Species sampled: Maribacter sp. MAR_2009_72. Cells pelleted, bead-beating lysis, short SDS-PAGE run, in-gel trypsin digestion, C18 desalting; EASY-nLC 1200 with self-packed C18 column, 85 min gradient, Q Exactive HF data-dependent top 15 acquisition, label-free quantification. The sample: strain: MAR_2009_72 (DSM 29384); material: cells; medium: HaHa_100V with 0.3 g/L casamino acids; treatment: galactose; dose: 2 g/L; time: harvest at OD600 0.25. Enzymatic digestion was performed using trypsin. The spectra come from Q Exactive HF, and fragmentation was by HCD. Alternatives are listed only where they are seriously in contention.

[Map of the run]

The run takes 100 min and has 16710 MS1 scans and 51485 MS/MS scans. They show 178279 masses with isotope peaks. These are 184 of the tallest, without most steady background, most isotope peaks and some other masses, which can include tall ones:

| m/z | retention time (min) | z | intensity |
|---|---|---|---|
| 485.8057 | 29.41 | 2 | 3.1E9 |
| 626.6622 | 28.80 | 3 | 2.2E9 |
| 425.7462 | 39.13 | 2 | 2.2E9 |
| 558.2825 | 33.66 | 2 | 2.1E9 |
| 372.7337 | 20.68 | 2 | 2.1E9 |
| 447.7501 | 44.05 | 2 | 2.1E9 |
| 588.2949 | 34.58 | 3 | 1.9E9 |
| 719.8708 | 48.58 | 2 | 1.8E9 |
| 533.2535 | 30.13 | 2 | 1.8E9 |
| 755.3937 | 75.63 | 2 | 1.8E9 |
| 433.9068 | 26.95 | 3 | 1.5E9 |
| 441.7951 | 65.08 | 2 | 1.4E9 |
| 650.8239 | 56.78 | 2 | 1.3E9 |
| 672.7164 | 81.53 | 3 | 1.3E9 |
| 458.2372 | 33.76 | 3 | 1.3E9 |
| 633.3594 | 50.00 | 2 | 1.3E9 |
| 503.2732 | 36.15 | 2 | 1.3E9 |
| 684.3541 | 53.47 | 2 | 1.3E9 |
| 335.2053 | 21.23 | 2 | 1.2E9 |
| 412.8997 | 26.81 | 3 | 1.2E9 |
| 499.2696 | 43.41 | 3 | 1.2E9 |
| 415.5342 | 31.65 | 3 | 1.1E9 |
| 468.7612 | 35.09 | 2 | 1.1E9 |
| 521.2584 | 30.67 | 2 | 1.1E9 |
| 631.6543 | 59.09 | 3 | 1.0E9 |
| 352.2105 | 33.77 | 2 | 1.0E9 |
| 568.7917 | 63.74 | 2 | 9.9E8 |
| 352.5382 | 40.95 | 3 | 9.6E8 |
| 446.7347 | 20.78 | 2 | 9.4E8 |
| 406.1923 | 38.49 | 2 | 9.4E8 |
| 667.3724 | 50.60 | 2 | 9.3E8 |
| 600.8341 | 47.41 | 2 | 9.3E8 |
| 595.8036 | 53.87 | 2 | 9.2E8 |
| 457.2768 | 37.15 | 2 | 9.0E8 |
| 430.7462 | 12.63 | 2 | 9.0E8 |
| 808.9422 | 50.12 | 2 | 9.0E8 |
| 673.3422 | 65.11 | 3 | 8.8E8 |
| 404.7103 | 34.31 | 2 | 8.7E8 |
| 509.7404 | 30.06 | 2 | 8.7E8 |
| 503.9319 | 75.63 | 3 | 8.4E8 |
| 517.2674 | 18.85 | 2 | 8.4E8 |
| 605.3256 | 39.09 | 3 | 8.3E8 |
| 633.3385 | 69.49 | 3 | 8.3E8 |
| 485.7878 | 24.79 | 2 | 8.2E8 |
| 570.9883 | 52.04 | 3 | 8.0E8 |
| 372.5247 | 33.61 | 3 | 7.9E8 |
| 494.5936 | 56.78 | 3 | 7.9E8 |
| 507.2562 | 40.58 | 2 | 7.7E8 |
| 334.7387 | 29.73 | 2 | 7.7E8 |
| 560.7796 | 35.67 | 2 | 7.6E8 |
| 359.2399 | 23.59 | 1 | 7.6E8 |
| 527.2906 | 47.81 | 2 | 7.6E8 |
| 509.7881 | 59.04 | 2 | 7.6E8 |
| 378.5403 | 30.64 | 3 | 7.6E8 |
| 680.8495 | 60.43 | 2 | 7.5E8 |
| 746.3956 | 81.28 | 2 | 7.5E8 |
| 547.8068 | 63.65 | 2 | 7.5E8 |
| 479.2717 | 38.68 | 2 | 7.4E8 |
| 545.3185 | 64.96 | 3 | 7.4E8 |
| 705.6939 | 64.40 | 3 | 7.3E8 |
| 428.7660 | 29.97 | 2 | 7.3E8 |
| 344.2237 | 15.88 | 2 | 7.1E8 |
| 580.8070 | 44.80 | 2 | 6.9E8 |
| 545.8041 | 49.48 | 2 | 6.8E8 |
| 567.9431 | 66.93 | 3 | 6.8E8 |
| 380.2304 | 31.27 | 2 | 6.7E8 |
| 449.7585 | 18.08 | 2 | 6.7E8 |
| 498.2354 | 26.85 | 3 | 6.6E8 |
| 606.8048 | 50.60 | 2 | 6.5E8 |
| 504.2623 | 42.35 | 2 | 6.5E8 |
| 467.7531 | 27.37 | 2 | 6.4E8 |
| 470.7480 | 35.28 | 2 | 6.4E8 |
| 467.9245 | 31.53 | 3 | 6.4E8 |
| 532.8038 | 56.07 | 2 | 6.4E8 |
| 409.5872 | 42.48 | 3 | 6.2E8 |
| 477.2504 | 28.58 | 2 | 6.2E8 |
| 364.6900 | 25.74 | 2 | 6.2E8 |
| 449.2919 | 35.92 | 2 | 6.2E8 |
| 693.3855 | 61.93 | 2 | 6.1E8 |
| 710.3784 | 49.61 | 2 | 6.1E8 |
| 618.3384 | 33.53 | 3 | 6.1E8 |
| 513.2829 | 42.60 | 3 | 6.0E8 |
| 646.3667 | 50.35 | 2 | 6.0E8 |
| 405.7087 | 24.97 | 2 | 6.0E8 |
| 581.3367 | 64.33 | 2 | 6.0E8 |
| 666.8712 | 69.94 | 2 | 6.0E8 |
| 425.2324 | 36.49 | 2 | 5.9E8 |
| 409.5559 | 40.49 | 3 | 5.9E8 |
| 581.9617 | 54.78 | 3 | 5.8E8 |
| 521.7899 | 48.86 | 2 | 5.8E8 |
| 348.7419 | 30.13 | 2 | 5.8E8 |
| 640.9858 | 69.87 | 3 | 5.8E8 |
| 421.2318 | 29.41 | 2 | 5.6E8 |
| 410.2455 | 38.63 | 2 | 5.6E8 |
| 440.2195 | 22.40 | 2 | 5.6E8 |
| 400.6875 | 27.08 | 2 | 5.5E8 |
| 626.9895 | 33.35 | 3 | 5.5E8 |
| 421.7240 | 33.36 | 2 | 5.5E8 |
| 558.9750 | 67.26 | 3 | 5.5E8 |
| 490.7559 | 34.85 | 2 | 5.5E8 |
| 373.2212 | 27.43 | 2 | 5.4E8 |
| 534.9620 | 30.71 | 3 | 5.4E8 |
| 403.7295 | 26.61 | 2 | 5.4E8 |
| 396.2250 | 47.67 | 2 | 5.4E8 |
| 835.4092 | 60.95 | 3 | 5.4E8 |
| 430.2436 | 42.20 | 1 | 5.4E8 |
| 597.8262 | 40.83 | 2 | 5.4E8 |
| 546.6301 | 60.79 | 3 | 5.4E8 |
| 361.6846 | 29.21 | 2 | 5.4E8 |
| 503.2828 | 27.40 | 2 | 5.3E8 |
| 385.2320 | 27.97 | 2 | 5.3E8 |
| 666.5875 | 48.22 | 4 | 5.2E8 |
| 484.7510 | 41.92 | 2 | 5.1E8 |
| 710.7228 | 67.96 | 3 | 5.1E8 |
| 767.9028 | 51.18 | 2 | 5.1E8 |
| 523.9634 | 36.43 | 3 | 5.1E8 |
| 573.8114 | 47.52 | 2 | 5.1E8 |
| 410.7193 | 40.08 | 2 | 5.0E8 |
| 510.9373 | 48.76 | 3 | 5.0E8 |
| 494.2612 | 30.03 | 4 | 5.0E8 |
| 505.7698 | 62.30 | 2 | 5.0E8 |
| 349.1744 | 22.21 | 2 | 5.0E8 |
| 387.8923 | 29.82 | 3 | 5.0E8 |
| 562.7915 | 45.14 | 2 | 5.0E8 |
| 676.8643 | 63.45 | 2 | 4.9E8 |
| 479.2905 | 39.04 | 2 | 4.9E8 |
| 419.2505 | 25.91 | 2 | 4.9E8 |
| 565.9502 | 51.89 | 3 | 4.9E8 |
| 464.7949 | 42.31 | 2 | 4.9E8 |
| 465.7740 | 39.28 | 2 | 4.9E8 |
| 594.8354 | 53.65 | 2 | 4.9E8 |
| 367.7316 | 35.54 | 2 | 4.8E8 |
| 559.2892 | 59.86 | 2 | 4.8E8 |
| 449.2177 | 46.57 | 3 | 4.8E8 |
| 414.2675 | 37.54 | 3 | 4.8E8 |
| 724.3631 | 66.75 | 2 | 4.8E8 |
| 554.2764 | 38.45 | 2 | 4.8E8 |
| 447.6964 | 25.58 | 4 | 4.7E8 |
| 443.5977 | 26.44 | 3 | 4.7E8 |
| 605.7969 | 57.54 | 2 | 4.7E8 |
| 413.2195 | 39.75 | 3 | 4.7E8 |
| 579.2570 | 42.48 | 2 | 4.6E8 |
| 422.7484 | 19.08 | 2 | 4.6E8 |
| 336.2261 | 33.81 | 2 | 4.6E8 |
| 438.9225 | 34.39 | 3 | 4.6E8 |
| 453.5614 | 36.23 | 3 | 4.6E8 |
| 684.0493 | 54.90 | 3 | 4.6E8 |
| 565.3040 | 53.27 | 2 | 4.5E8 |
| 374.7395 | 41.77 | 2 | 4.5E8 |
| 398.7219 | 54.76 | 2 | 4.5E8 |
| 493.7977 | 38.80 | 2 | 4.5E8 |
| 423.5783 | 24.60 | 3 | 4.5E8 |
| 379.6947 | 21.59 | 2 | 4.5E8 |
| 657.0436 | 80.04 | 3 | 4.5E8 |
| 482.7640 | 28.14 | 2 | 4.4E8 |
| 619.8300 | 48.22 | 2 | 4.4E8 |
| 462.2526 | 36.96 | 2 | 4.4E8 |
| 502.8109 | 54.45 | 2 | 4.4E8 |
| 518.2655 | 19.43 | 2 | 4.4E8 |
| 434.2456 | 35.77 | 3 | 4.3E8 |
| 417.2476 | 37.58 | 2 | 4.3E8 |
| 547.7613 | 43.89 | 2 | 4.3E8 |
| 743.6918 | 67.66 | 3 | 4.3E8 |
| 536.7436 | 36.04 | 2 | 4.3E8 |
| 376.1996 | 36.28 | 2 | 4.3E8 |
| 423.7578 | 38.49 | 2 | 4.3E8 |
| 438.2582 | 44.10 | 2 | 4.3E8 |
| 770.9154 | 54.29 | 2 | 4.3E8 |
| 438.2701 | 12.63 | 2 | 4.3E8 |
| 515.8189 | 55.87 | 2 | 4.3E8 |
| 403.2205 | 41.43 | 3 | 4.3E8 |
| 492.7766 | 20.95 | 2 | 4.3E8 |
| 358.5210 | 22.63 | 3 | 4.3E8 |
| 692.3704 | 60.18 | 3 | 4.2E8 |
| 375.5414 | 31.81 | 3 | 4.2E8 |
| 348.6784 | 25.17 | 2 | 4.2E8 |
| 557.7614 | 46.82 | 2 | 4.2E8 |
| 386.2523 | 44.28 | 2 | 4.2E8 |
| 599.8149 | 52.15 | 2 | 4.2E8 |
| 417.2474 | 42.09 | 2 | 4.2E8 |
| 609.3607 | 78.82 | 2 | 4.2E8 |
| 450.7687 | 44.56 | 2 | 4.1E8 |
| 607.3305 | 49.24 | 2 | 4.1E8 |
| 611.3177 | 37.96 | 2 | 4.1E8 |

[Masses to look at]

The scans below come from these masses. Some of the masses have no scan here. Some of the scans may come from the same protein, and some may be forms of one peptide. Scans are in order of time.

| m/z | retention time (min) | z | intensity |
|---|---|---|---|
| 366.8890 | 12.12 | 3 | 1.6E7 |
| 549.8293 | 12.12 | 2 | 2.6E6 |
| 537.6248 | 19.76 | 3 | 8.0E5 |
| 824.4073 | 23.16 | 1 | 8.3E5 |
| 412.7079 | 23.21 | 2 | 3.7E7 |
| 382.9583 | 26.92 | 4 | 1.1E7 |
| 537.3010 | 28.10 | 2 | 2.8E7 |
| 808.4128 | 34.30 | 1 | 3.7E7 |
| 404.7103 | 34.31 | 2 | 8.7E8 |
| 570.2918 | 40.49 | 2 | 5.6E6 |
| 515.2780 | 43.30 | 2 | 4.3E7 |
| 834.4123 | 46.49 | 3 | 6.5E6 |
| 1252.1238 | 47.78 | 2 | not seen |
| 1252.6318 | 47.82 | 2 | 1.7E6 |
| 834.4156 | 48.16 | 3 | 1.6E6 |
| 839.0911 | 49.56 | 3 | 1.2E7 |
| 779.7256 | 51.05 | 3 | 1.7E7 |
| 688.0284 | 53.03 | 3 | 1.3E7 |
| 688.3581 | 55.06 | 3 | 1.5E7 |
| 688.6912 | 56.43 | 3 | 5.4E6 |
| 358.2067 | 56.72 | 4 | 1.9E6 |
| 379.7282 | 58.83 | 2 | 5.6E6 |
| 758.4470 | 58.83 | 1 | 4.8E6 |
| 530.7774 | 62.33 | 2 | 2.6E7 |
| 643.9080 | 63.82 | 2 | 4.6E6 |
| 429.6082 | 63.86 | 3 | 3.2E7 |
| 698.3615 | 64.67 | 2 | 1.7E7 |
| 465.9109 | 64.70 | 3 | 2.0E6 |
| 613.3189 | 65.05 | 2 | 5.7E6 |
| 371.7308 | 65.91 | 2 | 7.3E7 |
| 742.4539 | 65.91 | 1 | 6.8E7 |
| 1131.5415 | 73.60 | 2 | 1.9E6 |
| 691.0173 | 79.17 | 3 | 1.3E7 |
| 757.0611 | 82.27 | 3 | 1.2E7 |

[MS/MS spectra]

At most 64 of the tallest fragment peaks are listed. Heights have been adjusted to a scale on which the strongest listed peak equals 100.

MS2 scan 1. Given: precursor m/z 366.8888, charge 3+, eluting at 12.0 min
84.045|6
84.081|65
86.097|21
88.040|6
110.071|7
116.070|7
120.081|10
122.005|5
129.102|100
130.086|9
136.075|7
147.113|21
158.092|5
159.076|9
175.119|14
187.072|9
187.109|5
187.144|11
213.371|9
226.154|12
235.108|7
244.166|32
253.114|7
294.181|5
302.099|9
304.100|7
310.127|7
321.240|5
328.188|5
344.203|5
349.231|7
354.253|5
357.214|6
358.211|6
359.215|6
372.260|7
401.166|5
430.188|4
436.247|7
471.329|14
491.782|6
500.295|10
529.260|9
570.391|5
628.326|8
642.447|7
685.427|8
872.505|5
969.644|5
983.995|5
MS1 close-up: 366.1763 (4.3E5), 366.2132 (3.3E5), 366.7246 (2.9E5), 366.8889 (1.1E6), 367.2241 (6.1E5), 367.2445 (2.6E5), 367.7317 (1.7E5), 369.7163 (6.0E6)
Fragment annotation: 129.102 is y1-H2O, 84.081 is imm K-NH3, 244.166 is y2, 147.113 is y1, 471.329 is y4, 226.154 is y2-H2O, 500.295 is y9++, 302.099 is int GED, 130.086 is y1-NH3, 529.260 is b5, 685.427 is y6, 628.326 is b6, 372.260 is y3, 436.247 is y8++, 88.040 is imm D, 84.045 is imm E-H2O, 491.782 is y9-NH3++, 401.166 is int GEDV, 570.391 is y5
Proposed sequence: VKGEDVVKPK (confidence 99%)

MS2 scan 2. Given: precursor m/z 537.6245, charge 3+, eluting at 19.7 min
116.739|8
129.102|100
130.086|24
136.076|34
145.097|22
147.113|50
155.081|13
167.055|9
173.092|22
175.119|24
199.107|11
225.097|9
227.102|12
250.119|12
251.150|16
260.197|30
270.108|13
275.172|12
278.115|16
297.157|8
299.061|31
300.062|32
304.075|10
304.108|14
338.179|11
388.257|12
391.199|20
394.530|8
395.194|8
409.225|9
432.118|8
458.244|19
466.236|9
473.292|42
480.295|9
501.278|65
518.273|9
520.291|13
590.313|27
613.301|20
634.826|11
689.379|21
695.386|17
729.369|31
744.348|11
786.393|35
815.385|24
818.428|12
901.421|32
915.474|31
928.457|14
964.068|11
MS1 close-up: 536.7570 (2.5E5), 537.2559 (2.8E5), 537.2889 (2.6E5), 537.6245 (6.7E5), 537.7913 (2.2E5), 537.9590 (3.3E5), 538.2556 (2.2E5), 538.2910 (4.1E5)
Fragment annotation: 129.102 is y1-H2O, 147.113 is y1, 915.474 is y8, 590.313 is y5, 130.086 is y1-NH3, 689.379 is y6, 458.244 is y8++, 695.386 is b6, 818.428 is y7, 275.172 is y2, 388.257 is y3, 480.295 is b4
Proposed sequence: TKIHSQPEVSDIQK isolated at M+1 (confidence 99%)

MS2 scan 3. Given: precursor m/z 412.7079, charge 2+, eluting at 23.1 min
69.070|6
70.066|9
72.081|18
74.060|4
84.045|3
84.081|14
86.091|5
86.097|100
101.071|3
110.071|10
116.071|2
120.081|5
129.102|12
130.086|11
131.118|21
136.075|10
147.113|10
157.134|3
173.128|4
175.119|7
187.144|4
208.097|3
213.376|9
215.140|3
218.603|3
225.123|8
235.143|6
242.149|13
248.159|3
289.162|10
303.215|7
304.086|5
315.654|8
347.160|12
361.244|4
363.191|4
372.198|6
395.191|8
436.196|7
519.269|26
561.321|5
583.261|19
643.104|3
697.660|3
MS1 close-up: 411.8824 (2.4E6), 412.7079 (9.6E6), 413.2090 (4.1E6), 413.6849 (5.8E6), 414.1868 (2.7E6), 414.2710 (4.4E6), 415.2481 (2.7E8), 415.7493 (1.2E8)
Fragment annotation: 86.097 is imm L/I, 519.269 is y5-CH4SO, 583.261 is y5, 242.149 is b2, 289.162 is y3, 225.123 is b2-NH3, 436.196 is y4, 175.119 is y1, 372.198 is b3-NH3, 120.081 is imm F, 84.045 is imm Q-NH3, 218.603 is y4++, 101.071 is imm Q
Proposed sequence: IQFM[Oxidation]GGR (confidence 95%)

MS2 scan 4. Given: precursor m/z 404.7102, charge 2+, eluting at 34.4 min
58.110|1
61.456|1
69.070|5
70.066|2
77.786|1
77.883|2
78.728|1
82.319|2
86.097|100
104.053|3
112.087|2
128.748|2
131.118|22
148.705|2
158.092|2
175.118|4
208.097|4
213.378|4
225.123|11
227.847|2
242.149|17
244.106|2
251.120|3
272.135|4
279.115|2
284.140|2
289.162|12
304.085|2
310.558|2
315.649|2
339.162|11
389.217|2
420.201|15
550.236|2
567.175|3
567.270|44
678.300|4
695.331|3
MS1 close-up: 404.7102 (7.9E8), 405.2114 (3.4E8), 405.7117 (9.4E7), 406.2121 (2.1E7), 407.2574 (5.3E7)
Against scan 3, the neutral mass is about 16.00 Da lighter. Shared peaks include that scan's b2, y1 and y3. Shifted by that mass: scan 3's y4 to 420.201, y5 to 567.270.
Fragment annotation: 86.097 is imm L/I, 567.270 is y5, 242.149 is b2, 420.201 is y4, 289.162 is y3, 225.123 is b2-NH3, 175.118 is y1, 678.300 is y6-NH3, 272.135 is y3-NH3, 104.053 is imm M, 695.331 is y6, 251.120 is int FM-CO, 158.092 is y1-NH3, 389.217 is b3, 284.140 is y5++, 279.115 is int FM, 112.087 is imm R-NH3
Proposed sequence: IQFMGGR (confidence 99%)

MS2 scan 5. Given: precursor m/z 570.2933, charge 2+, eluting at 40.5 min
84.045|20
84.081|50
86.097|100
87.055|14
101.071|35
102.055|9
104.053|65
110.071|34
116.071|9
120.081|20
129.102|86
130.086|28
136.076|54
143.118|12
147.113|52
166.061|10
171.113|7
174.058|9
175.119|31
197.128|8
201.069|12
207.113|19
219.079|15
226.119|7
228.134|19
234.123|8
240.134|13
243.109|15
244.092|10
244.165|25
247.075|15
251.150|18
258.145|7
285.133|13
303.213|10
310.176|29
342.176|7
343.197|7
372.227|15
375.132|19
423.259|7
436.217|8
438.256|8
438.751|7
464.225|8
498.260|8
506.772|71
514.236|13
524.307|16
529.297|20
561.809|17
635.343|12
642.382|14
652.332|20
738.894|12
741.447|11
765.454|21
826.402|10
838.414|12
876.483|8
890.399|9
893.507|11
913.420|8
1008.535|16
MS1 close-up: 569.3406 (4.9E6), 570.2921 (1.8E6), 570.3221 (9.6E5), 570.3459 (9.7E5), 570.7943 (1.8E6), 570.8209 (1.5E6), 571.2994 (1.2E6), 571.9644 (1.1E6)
Fragment annotation: 86.097 is imm L/I, 129.102 is y1-H2O, 104.053 is imm M, 136.076 is imm Y, 147.113 is y1, 84.081 is imm K-NH3, 101.071 is imm Q, 310.176 is y2, 130.086 is y1-NH3, 765.454 is y6, 84.045 is imm Q-NH3, 375.132 is b3, 1008.535 is y8, 524.307 is y4, 247.075 is b2, 219.079 is a2, 635.343 is y5-NH3, 893.507 is y7, 438.256 is y7-H2O++, 876.483 is y7-NH3, 343.197 is int LQT, 423.259 is y3
Proposed sequence: MDQLQTIYK (confidence 99%)

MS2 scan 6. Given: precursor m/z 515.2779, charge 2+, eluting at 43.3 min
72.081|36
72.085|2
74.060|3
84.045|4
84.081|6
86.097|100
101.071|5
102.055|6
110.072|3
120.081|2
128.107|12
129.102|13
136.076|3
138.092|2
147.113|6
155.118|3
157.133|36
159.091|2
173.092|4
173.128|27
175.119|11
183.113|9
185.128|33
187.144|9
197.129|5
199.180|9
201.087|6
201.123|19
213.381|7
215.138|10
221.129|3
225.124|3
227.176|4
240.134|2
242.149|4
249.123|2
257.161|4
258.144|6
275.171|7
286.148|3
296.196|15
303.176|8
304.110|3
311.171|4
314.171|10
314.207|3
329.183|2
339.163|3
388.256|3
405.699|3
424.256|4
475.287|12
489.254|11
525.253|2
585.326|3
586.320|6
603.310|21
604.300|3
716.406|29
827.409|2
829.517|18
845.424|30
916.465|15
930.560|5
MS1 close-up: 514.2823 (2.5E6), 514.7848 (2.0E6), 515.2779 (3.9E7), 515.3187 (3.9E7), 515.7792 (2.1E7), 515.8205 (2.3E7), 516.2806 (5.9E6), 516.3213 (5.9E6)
Fragment annotation: 86.097 is imm L/I, 157.133 is a2, 185.128 is b2, 845.424 is y6, 603.310 is y4, 916.465 is y7, 175.119 is y1, 489.254 is y3, 314.171 is b3, 303.176 is y2, 201.087 is int AE, 102.055 is imm E, 101.071 is imm Q, 84.045 is imm E-H2O, 173.092 is int AE-CO, 286.148 is y2-NH3, 827.409 is y6-H2O, 159.091 is imm W
Proposed sequence: LAELNWQR (confidence 99%)
Probably mixed in: VTLLQSIQK, 2+, precursor 515.32. Ions: 147.113 is y1, 201.123 is b2, 275.171 is y2, 314.207 is b3, 388.256 is y3, 475.287 is y4, 829.517 is y7, 930.560 is y8

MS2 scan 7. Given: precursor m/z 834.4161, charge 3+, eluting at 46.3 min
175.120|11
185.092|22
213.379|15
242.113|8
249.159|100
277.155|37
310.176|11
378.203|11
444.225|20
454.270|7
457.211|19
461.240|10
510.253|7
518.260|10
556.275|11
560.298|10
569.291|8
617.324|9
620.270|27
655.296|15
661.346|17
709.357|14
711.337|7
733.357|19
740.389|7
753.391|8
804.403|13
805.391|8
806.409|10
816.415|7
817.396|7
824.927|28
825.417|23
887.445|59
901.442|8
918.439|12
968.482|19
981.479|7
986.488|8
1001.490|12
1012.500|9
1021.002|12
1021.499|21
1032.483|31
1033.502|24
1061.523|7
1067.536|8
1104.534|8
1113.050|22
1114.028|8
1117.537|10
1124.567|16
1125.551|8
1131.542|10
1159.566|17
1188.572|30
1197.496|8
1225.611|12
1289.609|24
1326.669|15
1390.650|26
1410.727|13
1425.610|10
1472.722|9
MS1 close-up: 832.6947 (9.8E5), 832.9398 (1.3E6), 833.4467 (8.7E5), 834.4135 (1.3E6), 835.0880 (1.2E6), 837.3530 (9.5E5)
Fragment annotation: 249.159 is a2, 887.445 is y8, 277.155 is b2, 1113.050 is y21++, 1021.499 is y19++ iso1, 444.225 is y8++, 1159.566 is y11, 661.346 is y6, 1021.002 is y19++, 1001.490 is y9, 461.240 is b4, 560.298 is y5, 1472.722 is y14, 1012.500 is b9-NH3, 1104.534 is b21-H2O++, 569.291 is int PIDKD, 510.253 is int PSPID
Proposed sequence: YLPSPIDKDAIEGTNPETGQVEK (confidence 90%)
Probably mixed in: LYTTGVNNALYM[Oxidation]YK, 2+, precursor 833.91. Ions: 310.176 is y2, 378.203 is b3, 457.211 is y3, 620.270 is y4, 733.357 is y5, 918.439 is y7, 1032.483 is y8, 1131.542 is y9, 1188.572 is y10

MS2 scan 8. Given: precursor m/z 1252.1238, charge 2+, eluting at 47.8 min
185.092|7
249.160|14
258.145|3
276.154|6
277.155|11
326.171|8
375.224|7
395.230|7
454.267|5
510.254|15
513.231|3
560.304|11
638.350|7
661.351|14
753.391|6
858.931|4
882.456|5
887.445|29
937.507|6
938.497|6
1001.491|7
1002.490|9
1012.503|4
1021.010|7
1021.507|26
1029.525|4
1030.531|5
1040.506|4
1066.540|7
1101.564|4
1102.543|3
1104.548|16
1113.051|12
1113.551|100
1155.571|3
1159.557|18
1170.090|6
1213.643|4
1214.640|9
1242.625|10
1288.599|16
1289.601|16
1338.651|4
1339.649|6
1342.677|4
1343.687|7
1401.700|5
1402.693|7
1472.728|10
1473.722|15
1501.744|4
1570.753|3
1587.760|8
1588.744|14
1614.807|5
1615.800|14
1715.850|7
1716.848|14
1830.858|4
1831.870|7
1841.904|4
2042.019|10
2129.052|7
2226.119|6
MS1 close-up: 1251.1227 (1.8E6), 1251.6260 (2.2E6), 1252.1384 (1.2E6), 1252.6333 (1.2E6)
Fragment annotation: 1113.551 is b21++, 887.445 is y8, 1021.507 is y19++ iso1, 1159.557 is y11, 1289.601 is y12 iso1, 1288.599 is y12, 1104.548 is b21-H2O++, 510.254 is int PSPID, 1473.722 is y14 iso1, 661.351 is y6, 1716.848 is y16 iso1, 249.160 is a2, 1615.800 is b15 iso1, 1113.051 is y21++, 560.304 is y5, 277.155 is b2, 1472.728 is y14, 1242.625 is parent-NH3++, 1214.640 is b11 iso1, 1002.490 is y9 iso1, 1587.760 is y15, 326.171 is int PID, 1831.870 is y17 iso1, 375.224 is y3, 395.230 is int LPSP, 1343.687 is b12 iso1, 1001.491 is y9, 1402.693 is y13 iso1, 185.092 is int PS, 638.350 is int PSPIDK, 1715.850 is y16, 1021.010 is y19++, 2226.119 is b21, 276.154 is y2, 1030.531 is b9 iso1, 1614.807 is b15, 1401.700 is y13, 454.267 is int PIDK, 1342.677 is b12, 1213.643 is b11, 1029.525 is b9, 1830.858 is y17, 1012.503 is b9-NH3, 1102.543 is y10, 258.145 is y2-H2O, 513.231 is int PETGQ
Proposed sequence: YLPSPIDKDAIEGTNPETGQVEK isolated at M+2 (confidence 99%)

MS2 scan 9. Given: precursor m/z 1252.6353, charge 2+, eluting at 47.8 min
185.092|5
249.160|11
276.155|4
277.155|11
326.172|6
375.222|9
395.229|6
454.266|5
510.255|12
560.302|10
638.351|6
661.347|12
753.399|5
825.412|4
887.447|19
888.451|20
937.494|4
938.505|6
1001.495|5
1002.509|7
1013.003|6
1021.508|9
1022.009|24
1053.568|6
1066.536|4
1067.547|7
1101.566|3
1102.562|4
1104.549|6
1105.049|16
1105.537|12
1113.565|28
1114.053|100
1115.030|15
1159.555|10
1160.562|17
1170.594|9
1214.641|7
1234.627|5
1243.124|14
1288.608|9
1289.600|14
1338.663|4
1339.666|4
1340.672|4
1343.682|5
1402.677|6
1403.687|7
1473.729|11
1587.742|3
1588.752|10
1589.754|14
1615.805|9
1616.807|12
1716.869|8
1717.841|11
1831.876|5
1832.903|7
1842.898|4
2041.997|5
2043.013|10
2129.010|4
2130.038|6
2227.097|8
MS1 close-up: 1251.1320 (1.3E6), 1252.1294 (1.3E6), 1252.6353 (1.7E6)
Fragment annotation: 1114.053 is b21++, 1113.565 is y21++, 1022.009 is y19++ iso1, 888.451 is y8 iso1, 887.447 is y8, 1160.562 is y11, 1105.049 is b21-H2O++, 1289.600 is y12, 1589.754 is y15 iso1, 1243.124 is parent-NH3++, 1105.537 is b21-NH3++, 661.347 is y6, 1616.807 is b15 iso1, 249.160 is a2, 1473.729 is y14, 277.155 is b2, 2043.013 is y19 iso1, 1588.752 is y15, 560.302 is y5, 1021.508 is y19++, 1615.805 is b15, 375.222 is y3, 1716.869 is y16, 2227.097 is b21, 1403.687 is y13 iso1, 326.172 is int PID, 638.351 is int PSPIDK, 1013.003 is y19-NH3++, 395.229 is int LPSP, 1104.549 is y21-H2O++, 1402.677 is y13, 185.092 is int PS, 1831.876 is y17, 2041.997 is y19, 454.266 is int PIDK, 276.155 is y2, 2129.010 is y20
Proposed sequence: YLPSPIDKDAIEGTN[Deamidated]PETGQVEK isolated at M+2 (confidence 90%)

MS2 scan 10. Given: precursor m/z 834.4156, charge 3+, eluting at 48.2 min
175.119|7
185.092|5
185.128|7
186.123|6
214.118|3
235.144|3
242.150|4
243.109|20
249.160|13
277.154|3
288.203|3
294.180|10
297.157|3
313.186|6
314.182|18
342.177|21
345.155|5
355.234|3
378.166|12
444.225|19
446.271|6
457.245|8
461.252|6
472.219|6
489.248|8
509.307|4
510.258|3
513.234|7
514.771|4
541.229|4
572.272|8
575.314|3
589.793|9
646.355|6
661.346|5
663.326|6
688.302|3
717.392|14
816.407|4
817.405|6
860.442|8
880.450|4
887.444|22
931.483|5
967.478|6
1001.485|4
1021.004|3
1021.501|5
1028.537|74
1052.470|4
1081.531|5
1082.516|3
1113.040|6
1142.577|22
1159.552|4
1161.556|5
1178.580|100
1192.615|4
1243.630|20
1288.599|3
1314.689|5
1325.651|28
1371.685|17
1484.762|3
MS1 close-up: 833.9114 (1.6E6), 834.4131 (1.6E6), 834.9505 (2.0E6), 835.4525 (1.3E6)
Same precursor as scan 7, but 2 min later. The peaks in common include scan 7's b2, y6, y8, y8++, y9, y11, y19++ and y21++.
Fragment annotation: 1325.651 is b12-NH3, 887.444 is y8, 444.225 is y8++, 249.160 is a2, 663.326 is b12-NH3++, 1113.040 is y21++, 1021.501 is y19++ iso1, 661.346 is y6, 1159.552 is y11, 1001.485 is y9, 277.154 is b2, 1021.004 is y19++, 1288.599 is y12
Proposed sequence: YLPSPIDKDAIEGTNPETGQVEK (confidence 90%)

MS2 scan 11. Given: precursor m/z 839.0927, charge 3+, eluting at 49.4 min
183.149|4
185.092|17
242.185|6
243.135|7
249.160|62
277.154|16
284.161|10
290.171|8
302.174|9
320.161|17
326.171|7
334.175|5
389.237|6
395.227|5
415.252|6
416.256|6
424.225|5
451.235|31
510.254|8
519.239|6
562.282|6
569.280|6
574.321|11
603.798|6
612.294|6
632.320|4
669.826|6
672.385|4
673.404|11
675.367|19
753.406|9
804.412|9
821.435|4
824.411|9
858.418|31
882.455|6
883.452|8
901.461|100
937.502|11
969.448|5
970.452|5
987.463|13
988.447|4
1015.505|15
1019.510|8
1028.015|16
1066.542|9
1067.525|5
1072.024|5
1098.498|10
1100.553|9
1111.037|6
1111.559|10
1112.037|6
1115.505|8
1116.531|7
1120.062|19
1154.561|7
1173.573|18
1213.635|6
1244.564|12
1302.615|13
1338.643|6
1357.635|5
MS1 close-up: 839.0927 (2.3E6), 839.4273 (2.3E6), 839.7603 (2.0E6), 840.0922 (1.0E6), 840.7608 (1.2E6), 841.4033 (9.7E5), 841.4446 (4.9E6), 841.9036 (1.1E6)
Compared with scan 7, this peptide measures about 14.03 Da heavier. Recurring here: scan 7's b2. Shifted by that mass, divided by the ion's charge: scan 7's y5 to 574.321, y6 to 675.367, y8 to 901.461, y8++ to 451.235, y9 to 1015.505.
Fragment annotation: 901.461 is y8, 249.160 is a2, 451.235 is y8++, 1120.062 is y21++, 675.367 is y6, 1173.573 is y11, 185.092 is int PS, 1028.015 is y19++, 277.154 is b2, 1015.505 is y9, 1302.615 is y12, 574.321 is y5, 804.412 is y7, 1100.553 is b10, 510.254 is int PSPID, 1019.510 is y19-NH3++, 883.452 is y8-H2O, 290.171 is y2, 326.171 is int PID, 243.135 is int IE, 1213.635 is b11, 612.294 is int PETGQV, 389.237 is y3, 395.227 is int LPSP
Proposed sequence: YLPSPIDKDAIEGTNPETGQVE[Methyl]K (confidence 90%)

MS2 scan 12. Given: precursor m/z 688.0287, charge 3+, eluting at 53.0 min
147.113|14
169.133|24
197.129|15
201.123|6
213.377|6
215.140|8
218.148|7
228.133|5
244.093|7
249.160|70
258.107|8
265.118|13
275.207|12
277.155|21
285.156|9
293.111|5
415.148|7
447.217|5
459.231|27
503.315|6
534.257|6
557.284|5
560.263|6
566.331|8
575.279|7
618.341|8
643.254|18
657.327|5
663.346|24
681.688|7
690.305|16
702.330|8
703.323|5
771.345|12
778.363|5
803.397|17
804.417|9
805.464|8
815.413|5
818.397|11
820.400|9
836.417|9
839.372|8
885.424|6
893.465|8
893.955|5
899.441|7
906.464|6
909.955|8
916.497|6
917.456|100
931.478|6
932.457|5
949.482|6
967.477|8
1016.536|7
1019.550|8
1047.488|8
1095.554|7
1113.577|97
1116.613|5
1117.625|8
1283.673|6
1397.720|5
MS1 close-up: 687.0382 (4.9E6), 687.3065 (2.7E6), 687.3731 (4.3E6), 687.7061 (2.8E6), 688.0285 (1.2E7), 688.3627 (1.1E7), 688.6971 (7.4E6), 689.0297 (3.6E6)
Fragment annotation: 917.456 is y8, 1113.577 is y10, 249.160 is a2, 459.231 is y8++, 169.133 is int PV-CO, 277.155 is b2, 643.254 is int PSDDID, 197.129 is int PV, 147.113 is y1, 275.207 is y2, 818.397 is b8-H2O, 836.417 is b8, 820.400 is y7, 285.156 is int LNG, 893.465 is y17++, 215.140 is int TL, 618.341 is y5, 1016.536 is y9, 1095.554 is y10-H2O, 899.441 is y8-H2O, 503.315 is y4, 201.123 is int LS, 931.478 is b9-H2O, 949.482 is b9, 1283.673 is y12, 534.257 is b5-H2O, 1397.720 is y13, 932.457 is b9-NH3, 557.284 is y10++, 228.133 is int LN
Proposed sequence: YLSSTLNGLPVPSDDIDKK (confidence 99%)

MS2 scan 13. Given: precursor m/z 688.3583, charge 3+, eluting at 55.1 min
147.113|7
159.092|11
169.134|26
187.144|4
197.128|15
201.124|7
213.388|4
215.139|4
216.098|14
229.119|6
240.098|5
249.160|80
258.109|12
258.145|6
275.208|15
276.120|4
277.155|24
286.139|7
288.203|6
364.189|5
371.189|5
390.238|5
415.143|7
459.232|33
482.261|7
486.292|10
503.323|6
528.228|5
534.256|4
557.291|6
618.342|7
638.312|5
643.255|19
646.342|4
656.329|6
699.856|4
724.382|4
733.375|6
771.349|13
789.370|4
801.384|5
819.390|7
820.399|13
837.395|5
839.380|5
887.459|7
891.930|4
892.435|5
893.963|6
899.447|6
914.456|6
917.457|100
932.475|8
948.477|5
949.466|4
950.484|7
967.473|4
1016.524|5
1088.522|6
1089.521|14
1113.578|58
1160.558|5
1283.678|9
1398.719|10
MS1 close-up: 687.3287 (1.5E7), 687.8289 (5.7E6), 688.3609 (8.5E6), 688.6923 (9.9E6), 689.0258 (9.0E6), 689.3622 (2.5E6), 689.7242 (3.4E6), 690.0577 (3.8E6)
Relative to scan 12, the neutral mass is about 0.99 Da heavier. The peaks in common include that scan's y5, y7, y8, y8++, y9, y10, y10++ and y12. Shifted by that mass, divided by the ion's charge: scan 12's b8 to 837.395, b9 to 950.484, y13 to 1398.719, y17++ to 893.963.
Fragment annotation: 917.457 is y8, 249.160 is a2, 1113.578 is y10, 459.232 is y8++, 169.134 is int PV-CO, 277.155 is b2, 643.255 is int PSDDID, 275.208 is y2, 197.128 is int PV, 820.399 is y7, 258.109 is int SST-H2O, 486.292 is y4-NH3, 1398.719 is y13, 1283.678 is y12, 932.475 is b9-H2O, 415.143 is int PSDD, 618.342 is y5, 147.113 is y1, 819.390 is b8-H2O, 286.139 is int LN[Deamidated]G, 950.484 is b9, 201.124 is int LS, 503.323 is y4, 899.447 is y8-H2O, 557.291 is y10++, 733.375 is y6, 893.963 is y17++, 229.119 is int LN[Deamidated], 390.238 is y3, 364.189 is b3, 1016.524 is y9, 528.228 is int PSDDI, 837.395 is b8, 276.120 is int SST, 534.256 is b5-H2O, 215.139 is int TL, 699.856 is y13++, 187.144 is int TL-CO
Proposed sequence: YLSSTLN[Deamidated]GLPVPSDDIDKK (confidence 98%)

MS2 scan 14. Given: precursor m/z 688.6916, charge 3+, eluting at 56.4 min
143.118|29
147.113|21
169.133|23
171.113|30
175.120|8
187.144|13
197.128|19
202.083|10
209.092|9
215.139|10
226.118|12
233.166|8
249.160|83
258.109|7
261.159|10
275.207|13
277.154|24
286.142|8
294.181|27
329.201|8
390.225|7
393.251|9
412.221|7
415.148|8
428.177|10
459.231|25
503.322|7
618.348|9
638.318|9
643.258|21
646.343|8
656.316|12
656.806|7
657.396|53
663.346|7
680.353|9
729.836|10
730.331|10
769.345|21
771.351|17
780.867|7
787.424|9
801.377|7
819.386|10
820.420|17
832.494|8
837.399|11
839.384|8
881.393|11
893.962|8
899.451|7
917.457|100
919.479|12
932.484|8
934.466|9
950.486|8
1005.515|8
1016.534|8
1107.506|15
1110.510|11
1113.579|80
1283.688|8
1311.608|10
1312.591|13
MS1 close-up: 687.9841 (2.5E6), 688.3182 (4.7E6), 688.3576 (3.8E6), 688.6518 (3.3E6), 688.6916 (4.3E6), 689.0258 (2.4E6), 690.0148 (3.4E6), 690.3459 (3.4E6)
Fragment annotation: 917.457 is y8, 249.160 is a2, 1113.579 is y10, 171.113 is int GL, 143.118 is int GL-CO, 294.181 is int PVP, 459.231 is y8++, 277.154 is b2, 169.133 is int PV-CO, 147.113 is y1, 643.258 is int PSDDID, 197.128 is int PV, 820.420 is y7, 275.207 is y2, 187.144 is int TL-CO, 837.399 is b8, 215.139 is int TL, 819.386 is b8-H2O, 618.348 is y5, 1016.534 is y9, 932.484 is b9-H2O, 1283.688 is y12, 415.148 is int PSDD, 950.486 is b9, 286.142 is int LN[Deamidated]G, 893.962 is y17++, 899.451 is y8-H2O, 503.322 is y4
Proposed sequence: YLSSTLN[Deamidated]GLPVPSDDIDKK isolated at M+1 (confidence 90%)

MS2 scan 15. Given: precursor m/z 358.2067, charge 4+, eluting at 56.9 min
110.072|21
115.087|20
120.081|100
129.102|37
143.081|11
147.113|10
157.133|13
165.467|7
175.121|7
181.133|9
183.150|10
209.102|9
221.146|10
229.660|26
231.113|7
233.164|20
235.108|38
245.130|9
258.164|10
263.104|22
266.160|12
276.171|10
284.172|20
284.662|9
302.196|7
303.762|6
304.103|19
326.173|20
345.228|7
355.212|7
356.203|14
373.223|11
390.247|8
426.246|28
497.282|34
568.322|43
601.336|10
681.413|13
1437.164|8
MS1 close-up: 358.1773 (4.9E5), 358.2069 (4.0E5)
Fragment annotation: 120.081 is imm F, 568.322 is y6, 235.108 is int DF-CO, 129.102 is y1-H2O, 497.282 is y5, 426.246 is y4, 263.104 is int DF, 110.072 is imm H, 115.087 is int AA-CO, 284.172 is y2, 326.173 is int PID, 356.203 is b3-NH3, 681.413 is y7, 266.160 is y2-H2O, 373.223 is b3, 143.081 is int AA, 276.171 is b2, 601.336 is b5, 147.113 is y1, 258.164 is b2-H2O, 284.662 is y6++, 209.102 is int AH, 245.130 is int FP, 345.228 is a3, 355.212 is y3
Proposed sequence: KFPIDFLAAAAHK isolated at M+1 (confidence 99%)

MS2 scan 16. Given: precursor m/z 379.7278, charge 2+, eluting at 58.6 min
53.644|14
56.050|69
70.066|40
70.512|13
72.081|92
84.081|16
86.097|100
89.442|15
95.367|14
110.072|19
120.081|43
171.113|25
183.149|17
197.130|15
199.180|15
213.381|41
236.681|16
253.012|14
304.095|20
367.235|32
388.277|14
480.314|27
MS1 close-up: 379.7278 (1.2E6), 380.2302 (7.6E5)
Fragment annotation: 86.097 is imm L/I, 72.081 is imm V, 70.066 is imm P, 367.235 is b4, 480.314 is b5, 171.113 is b2, 197.130 is int VP
Proposed sequence: VAVPIM[Oxidation]L (confidence 90%)

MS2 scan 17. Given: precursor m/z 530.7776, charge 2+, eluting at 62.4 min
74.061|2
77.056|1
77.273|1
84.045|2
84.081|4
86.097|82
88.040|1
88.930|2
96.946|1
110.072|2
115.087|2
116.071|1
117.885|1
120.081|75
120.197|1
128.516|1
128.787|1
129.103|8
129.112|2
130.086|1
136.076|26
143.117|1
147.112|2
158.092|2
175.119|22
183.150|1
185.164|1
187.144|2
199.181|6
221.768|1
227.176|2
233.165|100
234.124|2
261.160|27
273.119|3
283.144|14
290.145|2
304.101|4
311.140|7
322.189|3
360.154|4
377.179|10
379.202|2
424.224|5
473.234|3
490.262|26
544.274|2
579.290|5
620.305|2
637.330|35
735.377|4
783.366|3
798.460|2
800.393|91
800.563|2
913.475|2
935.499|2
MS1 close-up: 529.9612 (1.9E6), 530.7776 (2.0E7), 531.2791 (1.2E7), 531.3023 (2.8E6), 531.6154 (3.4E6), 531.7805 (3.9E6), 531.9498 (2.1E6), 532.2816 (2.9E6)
Fragment annotation: 233.165 is a2, 800.393 is y6, 86.097 is imm L/I, 120.081 is imm F, 637.330 is y5, 261.160 is b2, 490.262 is y4, 136.076 is imm Y, 175.119 is y1, 283.144 is int YF-CO, 377.179 is y3, 311.140 is int YF, 424.224 is b3, 360.154 is y3-NH3, 473.234 is y4-NH3, 783.366 is y6-NH3, 273.119 is y2-NH3, 158.092 is y1-NH3, 620.305 is y5-NH3, 913.475 is y7, 129.112 is imm R, 290.145 is y2, 88.040 is imm D
Proposed sequence: FIYFLSDR (confidence 99%)

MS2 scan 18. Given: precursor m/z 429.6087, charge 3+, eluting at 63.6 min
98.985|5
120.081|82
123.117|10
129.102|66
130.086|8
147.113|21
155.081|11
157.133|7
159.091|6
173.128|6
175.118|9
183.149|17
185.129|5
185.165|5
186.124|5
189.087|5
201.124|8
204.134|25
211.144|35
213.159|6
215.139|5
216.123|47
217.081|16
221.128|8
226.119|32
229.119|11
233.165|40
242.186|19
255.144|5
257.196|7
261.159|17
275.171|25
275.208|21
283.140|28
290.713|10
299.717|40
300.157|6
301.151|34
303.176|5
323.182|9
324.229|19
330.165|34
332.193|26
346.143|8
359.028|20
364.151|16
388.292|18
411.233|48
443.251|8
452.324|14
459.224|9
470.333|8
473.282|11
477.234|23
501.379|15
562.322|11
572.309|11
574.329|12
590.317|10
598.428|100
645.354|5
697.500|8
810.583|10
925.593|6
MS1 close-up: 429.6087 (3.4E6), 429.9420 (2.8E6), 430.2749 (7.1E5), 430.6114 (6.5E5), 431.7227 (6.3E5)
Fragment annotation: 598.428 is y5, 120.081 is imm F, 129.102 is y1-H2O, 233.165 is a2, 299.717 is y5++, 330.165 is int TDL, 477.234 is b4, 275.208 is y2, 147.113 is y1, 324.229 is int PLI, 388.292 is y3, 261.159 is b2, 364.151 is int FTD, 501.379 is y4, 452.324 is int PLIK, 572.309 is b5-H2O, 562.322 is a5, 590.317 is b5, 810.583 is y7, 459.224 is b4-H2O, 130.086 is y1-NH3, 697.500 is y6, 257.196 is y2-H2O
Proposed sequence: LFTDLVPLIKK (confidence 99%)

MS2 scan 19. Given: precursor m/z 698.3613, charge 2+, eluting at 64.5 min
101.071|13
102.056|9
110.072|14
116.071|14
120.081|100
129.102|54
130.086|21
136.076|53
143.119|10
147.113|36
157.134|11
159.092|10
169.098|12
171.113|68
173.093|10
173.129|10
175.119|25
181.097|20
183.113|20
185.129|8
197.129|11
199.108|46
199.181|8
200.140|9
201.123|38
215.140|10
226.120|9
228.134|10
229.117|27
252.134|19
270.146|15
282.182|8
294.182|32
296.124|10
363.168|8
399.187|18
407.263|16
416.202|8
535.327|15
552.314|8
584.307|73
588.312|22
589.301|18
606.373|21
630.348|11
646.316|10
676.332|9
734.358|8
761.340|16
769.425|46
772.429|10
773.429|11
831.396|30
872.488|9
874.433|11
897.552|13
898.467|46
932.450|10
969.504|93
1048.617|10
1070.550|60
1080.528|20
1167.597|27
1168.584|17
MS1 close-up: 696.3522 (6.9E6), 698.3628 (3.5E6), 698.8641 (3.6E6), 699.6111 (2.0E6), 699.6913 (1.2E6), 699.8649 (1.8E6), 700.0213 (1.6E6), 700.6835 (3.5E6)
Fragment annotation: 120.081 is imm F, 969.504 is y8, 584.307 is y10++, 171.113 is int PT-CO, 1070.550 is y9, 129.102 is y1-H2O, 136.076 is imm Y, 199.108 is int PT, 898.467 is y7, 769.425 is y6, 201.123 is a2, 147.113 is y1, 294.182 is y2, 1167.597 is y10, 229.117 is b2, 130.086 is y1-NH3, 181.097 is int PT-H2O, 252.134 is int PTA-H2O, 399.187 is int PTAE, 407.263 is y3, 270.146 is int PTA, 535.327 is y4, 101.071 is imm Q, 173.093 is int TA, 102.056 is imm E, 363.168 is int YAQ
Proposed sequence: IDPTAEYAQIFK (confidence 99%)

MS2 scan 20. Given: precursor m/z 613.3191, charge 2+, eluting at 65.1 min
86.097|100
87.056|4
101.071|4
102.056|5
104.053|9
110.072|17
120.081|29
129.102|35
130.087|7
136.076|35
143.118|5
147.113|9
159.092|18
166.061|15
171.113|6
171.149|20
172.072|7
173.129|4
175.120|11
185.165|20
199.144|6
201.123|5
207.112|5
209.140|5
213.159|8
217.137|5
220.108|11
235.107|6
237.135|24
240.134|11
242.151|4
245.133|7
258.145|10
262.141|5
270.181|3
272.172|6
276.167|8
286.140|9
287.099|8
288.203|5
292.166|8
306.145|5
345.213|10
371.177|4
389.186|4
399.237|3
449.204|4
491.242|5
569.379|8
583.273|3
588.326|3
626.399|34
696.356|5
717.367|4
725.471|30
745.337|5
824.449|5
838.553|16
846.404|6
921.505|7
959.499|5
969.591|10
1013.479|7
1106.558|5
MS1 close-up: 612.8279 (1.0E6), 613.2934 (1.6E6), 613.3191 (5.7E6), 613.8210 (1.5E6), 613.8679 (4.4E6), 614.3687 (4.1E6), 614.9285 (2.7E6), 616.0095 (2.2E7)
Fragment annotation: 86.097 is imm L/I, 136.076 is imm Y, 185.165 is a2, 159.092 is imm W, 104.053 is imm M, 213.159 is b2, 1013.479 is y8, 262.141 is y2, 696.356 is y6, 583.273 is y5, 399.237 is b3
Proposed sequence: LVWMLSAYKD (confidence 99%)
Probably mixed in: GSIMLVGPLLAR, 2+, precursor 613.87. Ions: 175.120 is y1, 258.145 is b3, 389.186 is b4, 569.379 is y5, 626.399 is y6, 725.471 is y7, 838.553 is y8, 969.591 is y9

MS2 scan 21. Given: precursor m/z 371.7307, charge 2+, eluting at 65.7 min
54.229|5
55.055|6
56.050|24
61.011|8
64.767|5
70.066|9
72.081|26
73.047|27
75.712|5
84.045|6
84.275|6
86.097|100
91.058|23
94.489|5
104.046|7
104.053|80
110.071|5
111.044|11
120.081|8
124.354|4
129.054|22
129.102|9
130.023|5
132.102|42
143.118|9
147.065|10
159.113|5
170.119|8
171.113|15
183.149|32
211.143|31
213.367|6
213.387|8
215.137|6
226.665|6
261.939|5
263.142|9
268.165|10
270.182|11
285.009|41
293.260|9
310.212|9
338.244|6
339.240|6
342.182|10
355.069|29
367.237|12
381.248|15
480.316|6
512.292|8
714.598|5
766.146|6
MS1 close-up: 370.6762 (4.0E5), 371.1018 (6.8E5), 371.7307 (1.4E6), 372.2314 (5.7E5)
Relative to scan 16, this peptide measures about 15.99 Da lighter. Recurring here: that scan's b2, b4 and b5.
Fragment annotation: 86.097 is imm L/I, 104.053 is imm M, 132.102 is y1, 183.149 is int PI-CO, 211.143 is int PI, 72.081 is imm V, 381.248 is int AVPI, 171.113 is b2, 367.237 is b4, 270.182 is b3, 268.165 is int AVP, 342.182 is int PIM, 310.212 is int VPI, 263.142 is y2, 143.118 is a2, 70.066 is imm P, 480.316 is b5, 339.240 is a4
Proposed sequence: VAVPIML (confidence 99%)

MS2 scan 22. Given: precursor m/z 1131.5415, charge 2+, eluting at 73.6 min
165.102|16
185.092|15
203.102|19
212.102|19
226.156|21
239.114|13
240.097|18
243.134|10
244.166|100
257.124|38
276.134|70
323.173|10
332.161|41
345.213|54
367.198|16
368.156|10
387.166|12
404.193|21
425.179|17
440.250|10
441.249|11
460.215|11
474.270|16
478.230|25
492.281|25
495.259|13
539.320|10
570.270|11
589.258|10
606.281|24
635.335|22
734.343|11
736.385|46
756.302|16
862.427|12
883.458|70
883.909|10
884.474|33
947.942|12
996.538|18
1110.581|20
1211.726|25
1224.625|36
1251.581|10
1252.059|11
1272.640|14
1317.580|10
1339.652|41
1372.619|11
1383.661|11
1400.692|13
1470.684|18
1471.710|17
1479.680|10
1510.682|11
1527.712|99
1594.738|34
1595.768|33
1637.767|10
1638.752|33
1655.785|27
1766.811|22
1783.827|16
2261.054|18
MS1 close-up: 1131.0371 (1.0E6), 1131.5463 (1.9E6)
Fragment annotation: nothing assigned
Proposed sequence: unassigned

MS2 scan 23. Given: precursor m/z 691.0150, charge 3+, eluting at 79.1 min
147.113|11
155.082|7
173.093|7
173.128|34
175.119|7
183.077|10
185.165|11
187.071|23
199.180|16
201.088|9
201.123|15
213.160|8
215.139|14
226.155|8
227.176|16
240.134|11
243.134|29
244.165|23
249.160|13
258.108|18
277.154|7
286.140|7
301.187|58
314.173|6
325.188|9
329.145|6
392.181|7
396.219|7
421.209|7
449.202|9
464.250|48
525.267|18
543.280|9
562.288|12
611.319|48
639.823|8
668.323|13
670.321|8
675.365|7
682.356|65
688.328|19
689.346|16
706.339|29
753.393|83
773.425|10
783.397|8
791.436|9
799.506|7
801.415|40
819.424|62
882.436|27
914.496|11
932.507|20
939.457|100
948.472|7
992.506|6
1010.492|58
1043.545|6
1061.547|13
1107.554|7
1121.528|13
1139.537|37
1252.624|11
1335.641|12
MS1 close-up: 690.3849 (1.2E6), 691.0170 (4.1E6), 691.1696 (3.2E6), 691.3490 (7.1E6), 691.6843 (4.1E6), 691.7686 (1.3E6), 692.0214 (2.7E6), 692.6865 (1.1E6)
Fragment annotation: 939.457 is y9, 753.393 is y7, 682.356 is y6, 819.424 is b7, 1010.492 is y10, 301.187 is y3, 464.250 is y4, 611.319 is y5, 801.415 is b7-H2O, 1139.537 is y11, 243.134 is int IE, 706.339 is b6, 882.436 is y8, 244.165 is y2, 187.071 is int GE, 932.507 is b8, 688.328 is b6-H2O, 258.108 is int EAG, 525.267 is b5-H2O, 227.176 is int II, 199.180 is int II-CO, 215.139 is int IE-CO, 1121.528 is y11-H2O, 249.160 is int YI-CO, 1061.547 is b9, 147.113 is y1, 914.496 is b8-H2O, 240.134 is b2-H2O, 1252.624 is y12, 183.077 is int EA-H2O, 543.280 is b5, 449.202 is int GLDY, 201.088 is int EA, 226.155 is y2-H2O, 277.154 is int YI, 286.140 is int GLD, 173.093 is int EA-CO, 392.181 is int LDY, 155.082 is int GP, 329.145 is int AGEA, 314.173 is int IEA, 1043.545 is b9-H2O
Proposed sequence: EKGLDYIIEAGEAAFYGPK (confidence 99%)

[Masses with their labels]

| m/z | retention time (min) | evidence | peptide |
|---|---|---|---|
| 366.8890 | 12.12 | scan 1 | VKGEDVVKPK |
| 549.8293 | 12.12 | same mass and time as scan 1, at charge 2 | VKGEDVVKPK |
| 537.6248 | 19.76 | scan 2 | TKIHSQPEVSDIQK isolated at M+1 |
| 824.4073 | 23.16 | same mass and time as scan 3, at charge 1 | IQFM[Oxidation]GGR |
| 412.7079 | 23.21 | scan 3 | IQFM[Oxidation]GGR |
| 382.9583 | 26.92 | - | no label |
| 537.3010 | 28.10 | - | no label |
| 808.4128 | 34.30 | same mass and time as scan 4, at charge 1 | IQFMGGR |
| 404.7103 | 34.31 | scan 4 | IQFMGGR |
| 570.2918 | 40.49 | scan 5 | MDQLQTIYK |
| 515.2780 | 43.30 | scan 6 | LAELNWQR |
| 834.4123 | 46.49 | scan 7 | YLPSPIDKDAIEGTNPETGQVEK |
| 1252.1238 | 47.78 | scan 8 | YLPSPIDKDAIEGTNPETGQVEK isolated at M+2 |
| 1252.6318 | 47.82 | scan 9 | YLPSPIDKDAIEGTN[Deamidated]PETGQVEK isolated at M+2 |
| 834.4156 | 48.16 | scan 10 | YLPSPIDKDAIEGTNPETGQVEK |
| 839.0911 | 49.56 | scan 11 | YLPSPIDKDAIEGTNPETGQVE[Methyl]K |
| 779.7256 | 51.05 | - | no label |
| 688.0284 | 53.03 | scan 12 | YLSSTLNGLPVPSDDIDKK |
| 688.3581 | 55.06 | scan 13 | YLSSTLN[Deamidated]GLPVPSDDIDKK |
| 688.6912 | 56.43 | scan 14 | YLSSTLN[Deamidated]GLPVPSDDIDKK isolated at M+1 |
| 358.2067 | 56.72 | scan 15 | KFPIDFLAAAAHK isolated at M+1 |
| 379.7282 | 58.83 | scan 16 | VAVPIM[Oxidation]L |
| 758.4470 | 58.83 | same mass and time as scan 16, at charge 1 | VAVPIM[Oxidation]L |
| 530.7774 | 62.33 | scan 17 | FIYFLSDR |
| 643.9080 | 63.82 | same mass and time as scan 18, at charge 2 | LFTDLVPLIKK |
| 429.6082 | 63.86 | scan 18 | LFTDLVPLIKK |
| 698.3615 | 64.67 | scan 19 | IDPTAEYAQIFK |
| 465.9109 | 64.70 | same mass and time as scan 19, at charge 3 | IDPTAEYAQIFK |
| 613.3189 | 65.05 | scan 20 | LVWMLSAYKD |
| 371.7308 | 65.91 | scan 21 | VAVPIML |
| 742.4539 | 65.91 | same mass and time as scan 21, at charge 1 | VAVPIML |
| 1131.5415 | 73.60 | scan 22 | no label |
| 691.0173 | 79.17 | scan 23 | EKGLDYIIEAGEAAFYGPK |
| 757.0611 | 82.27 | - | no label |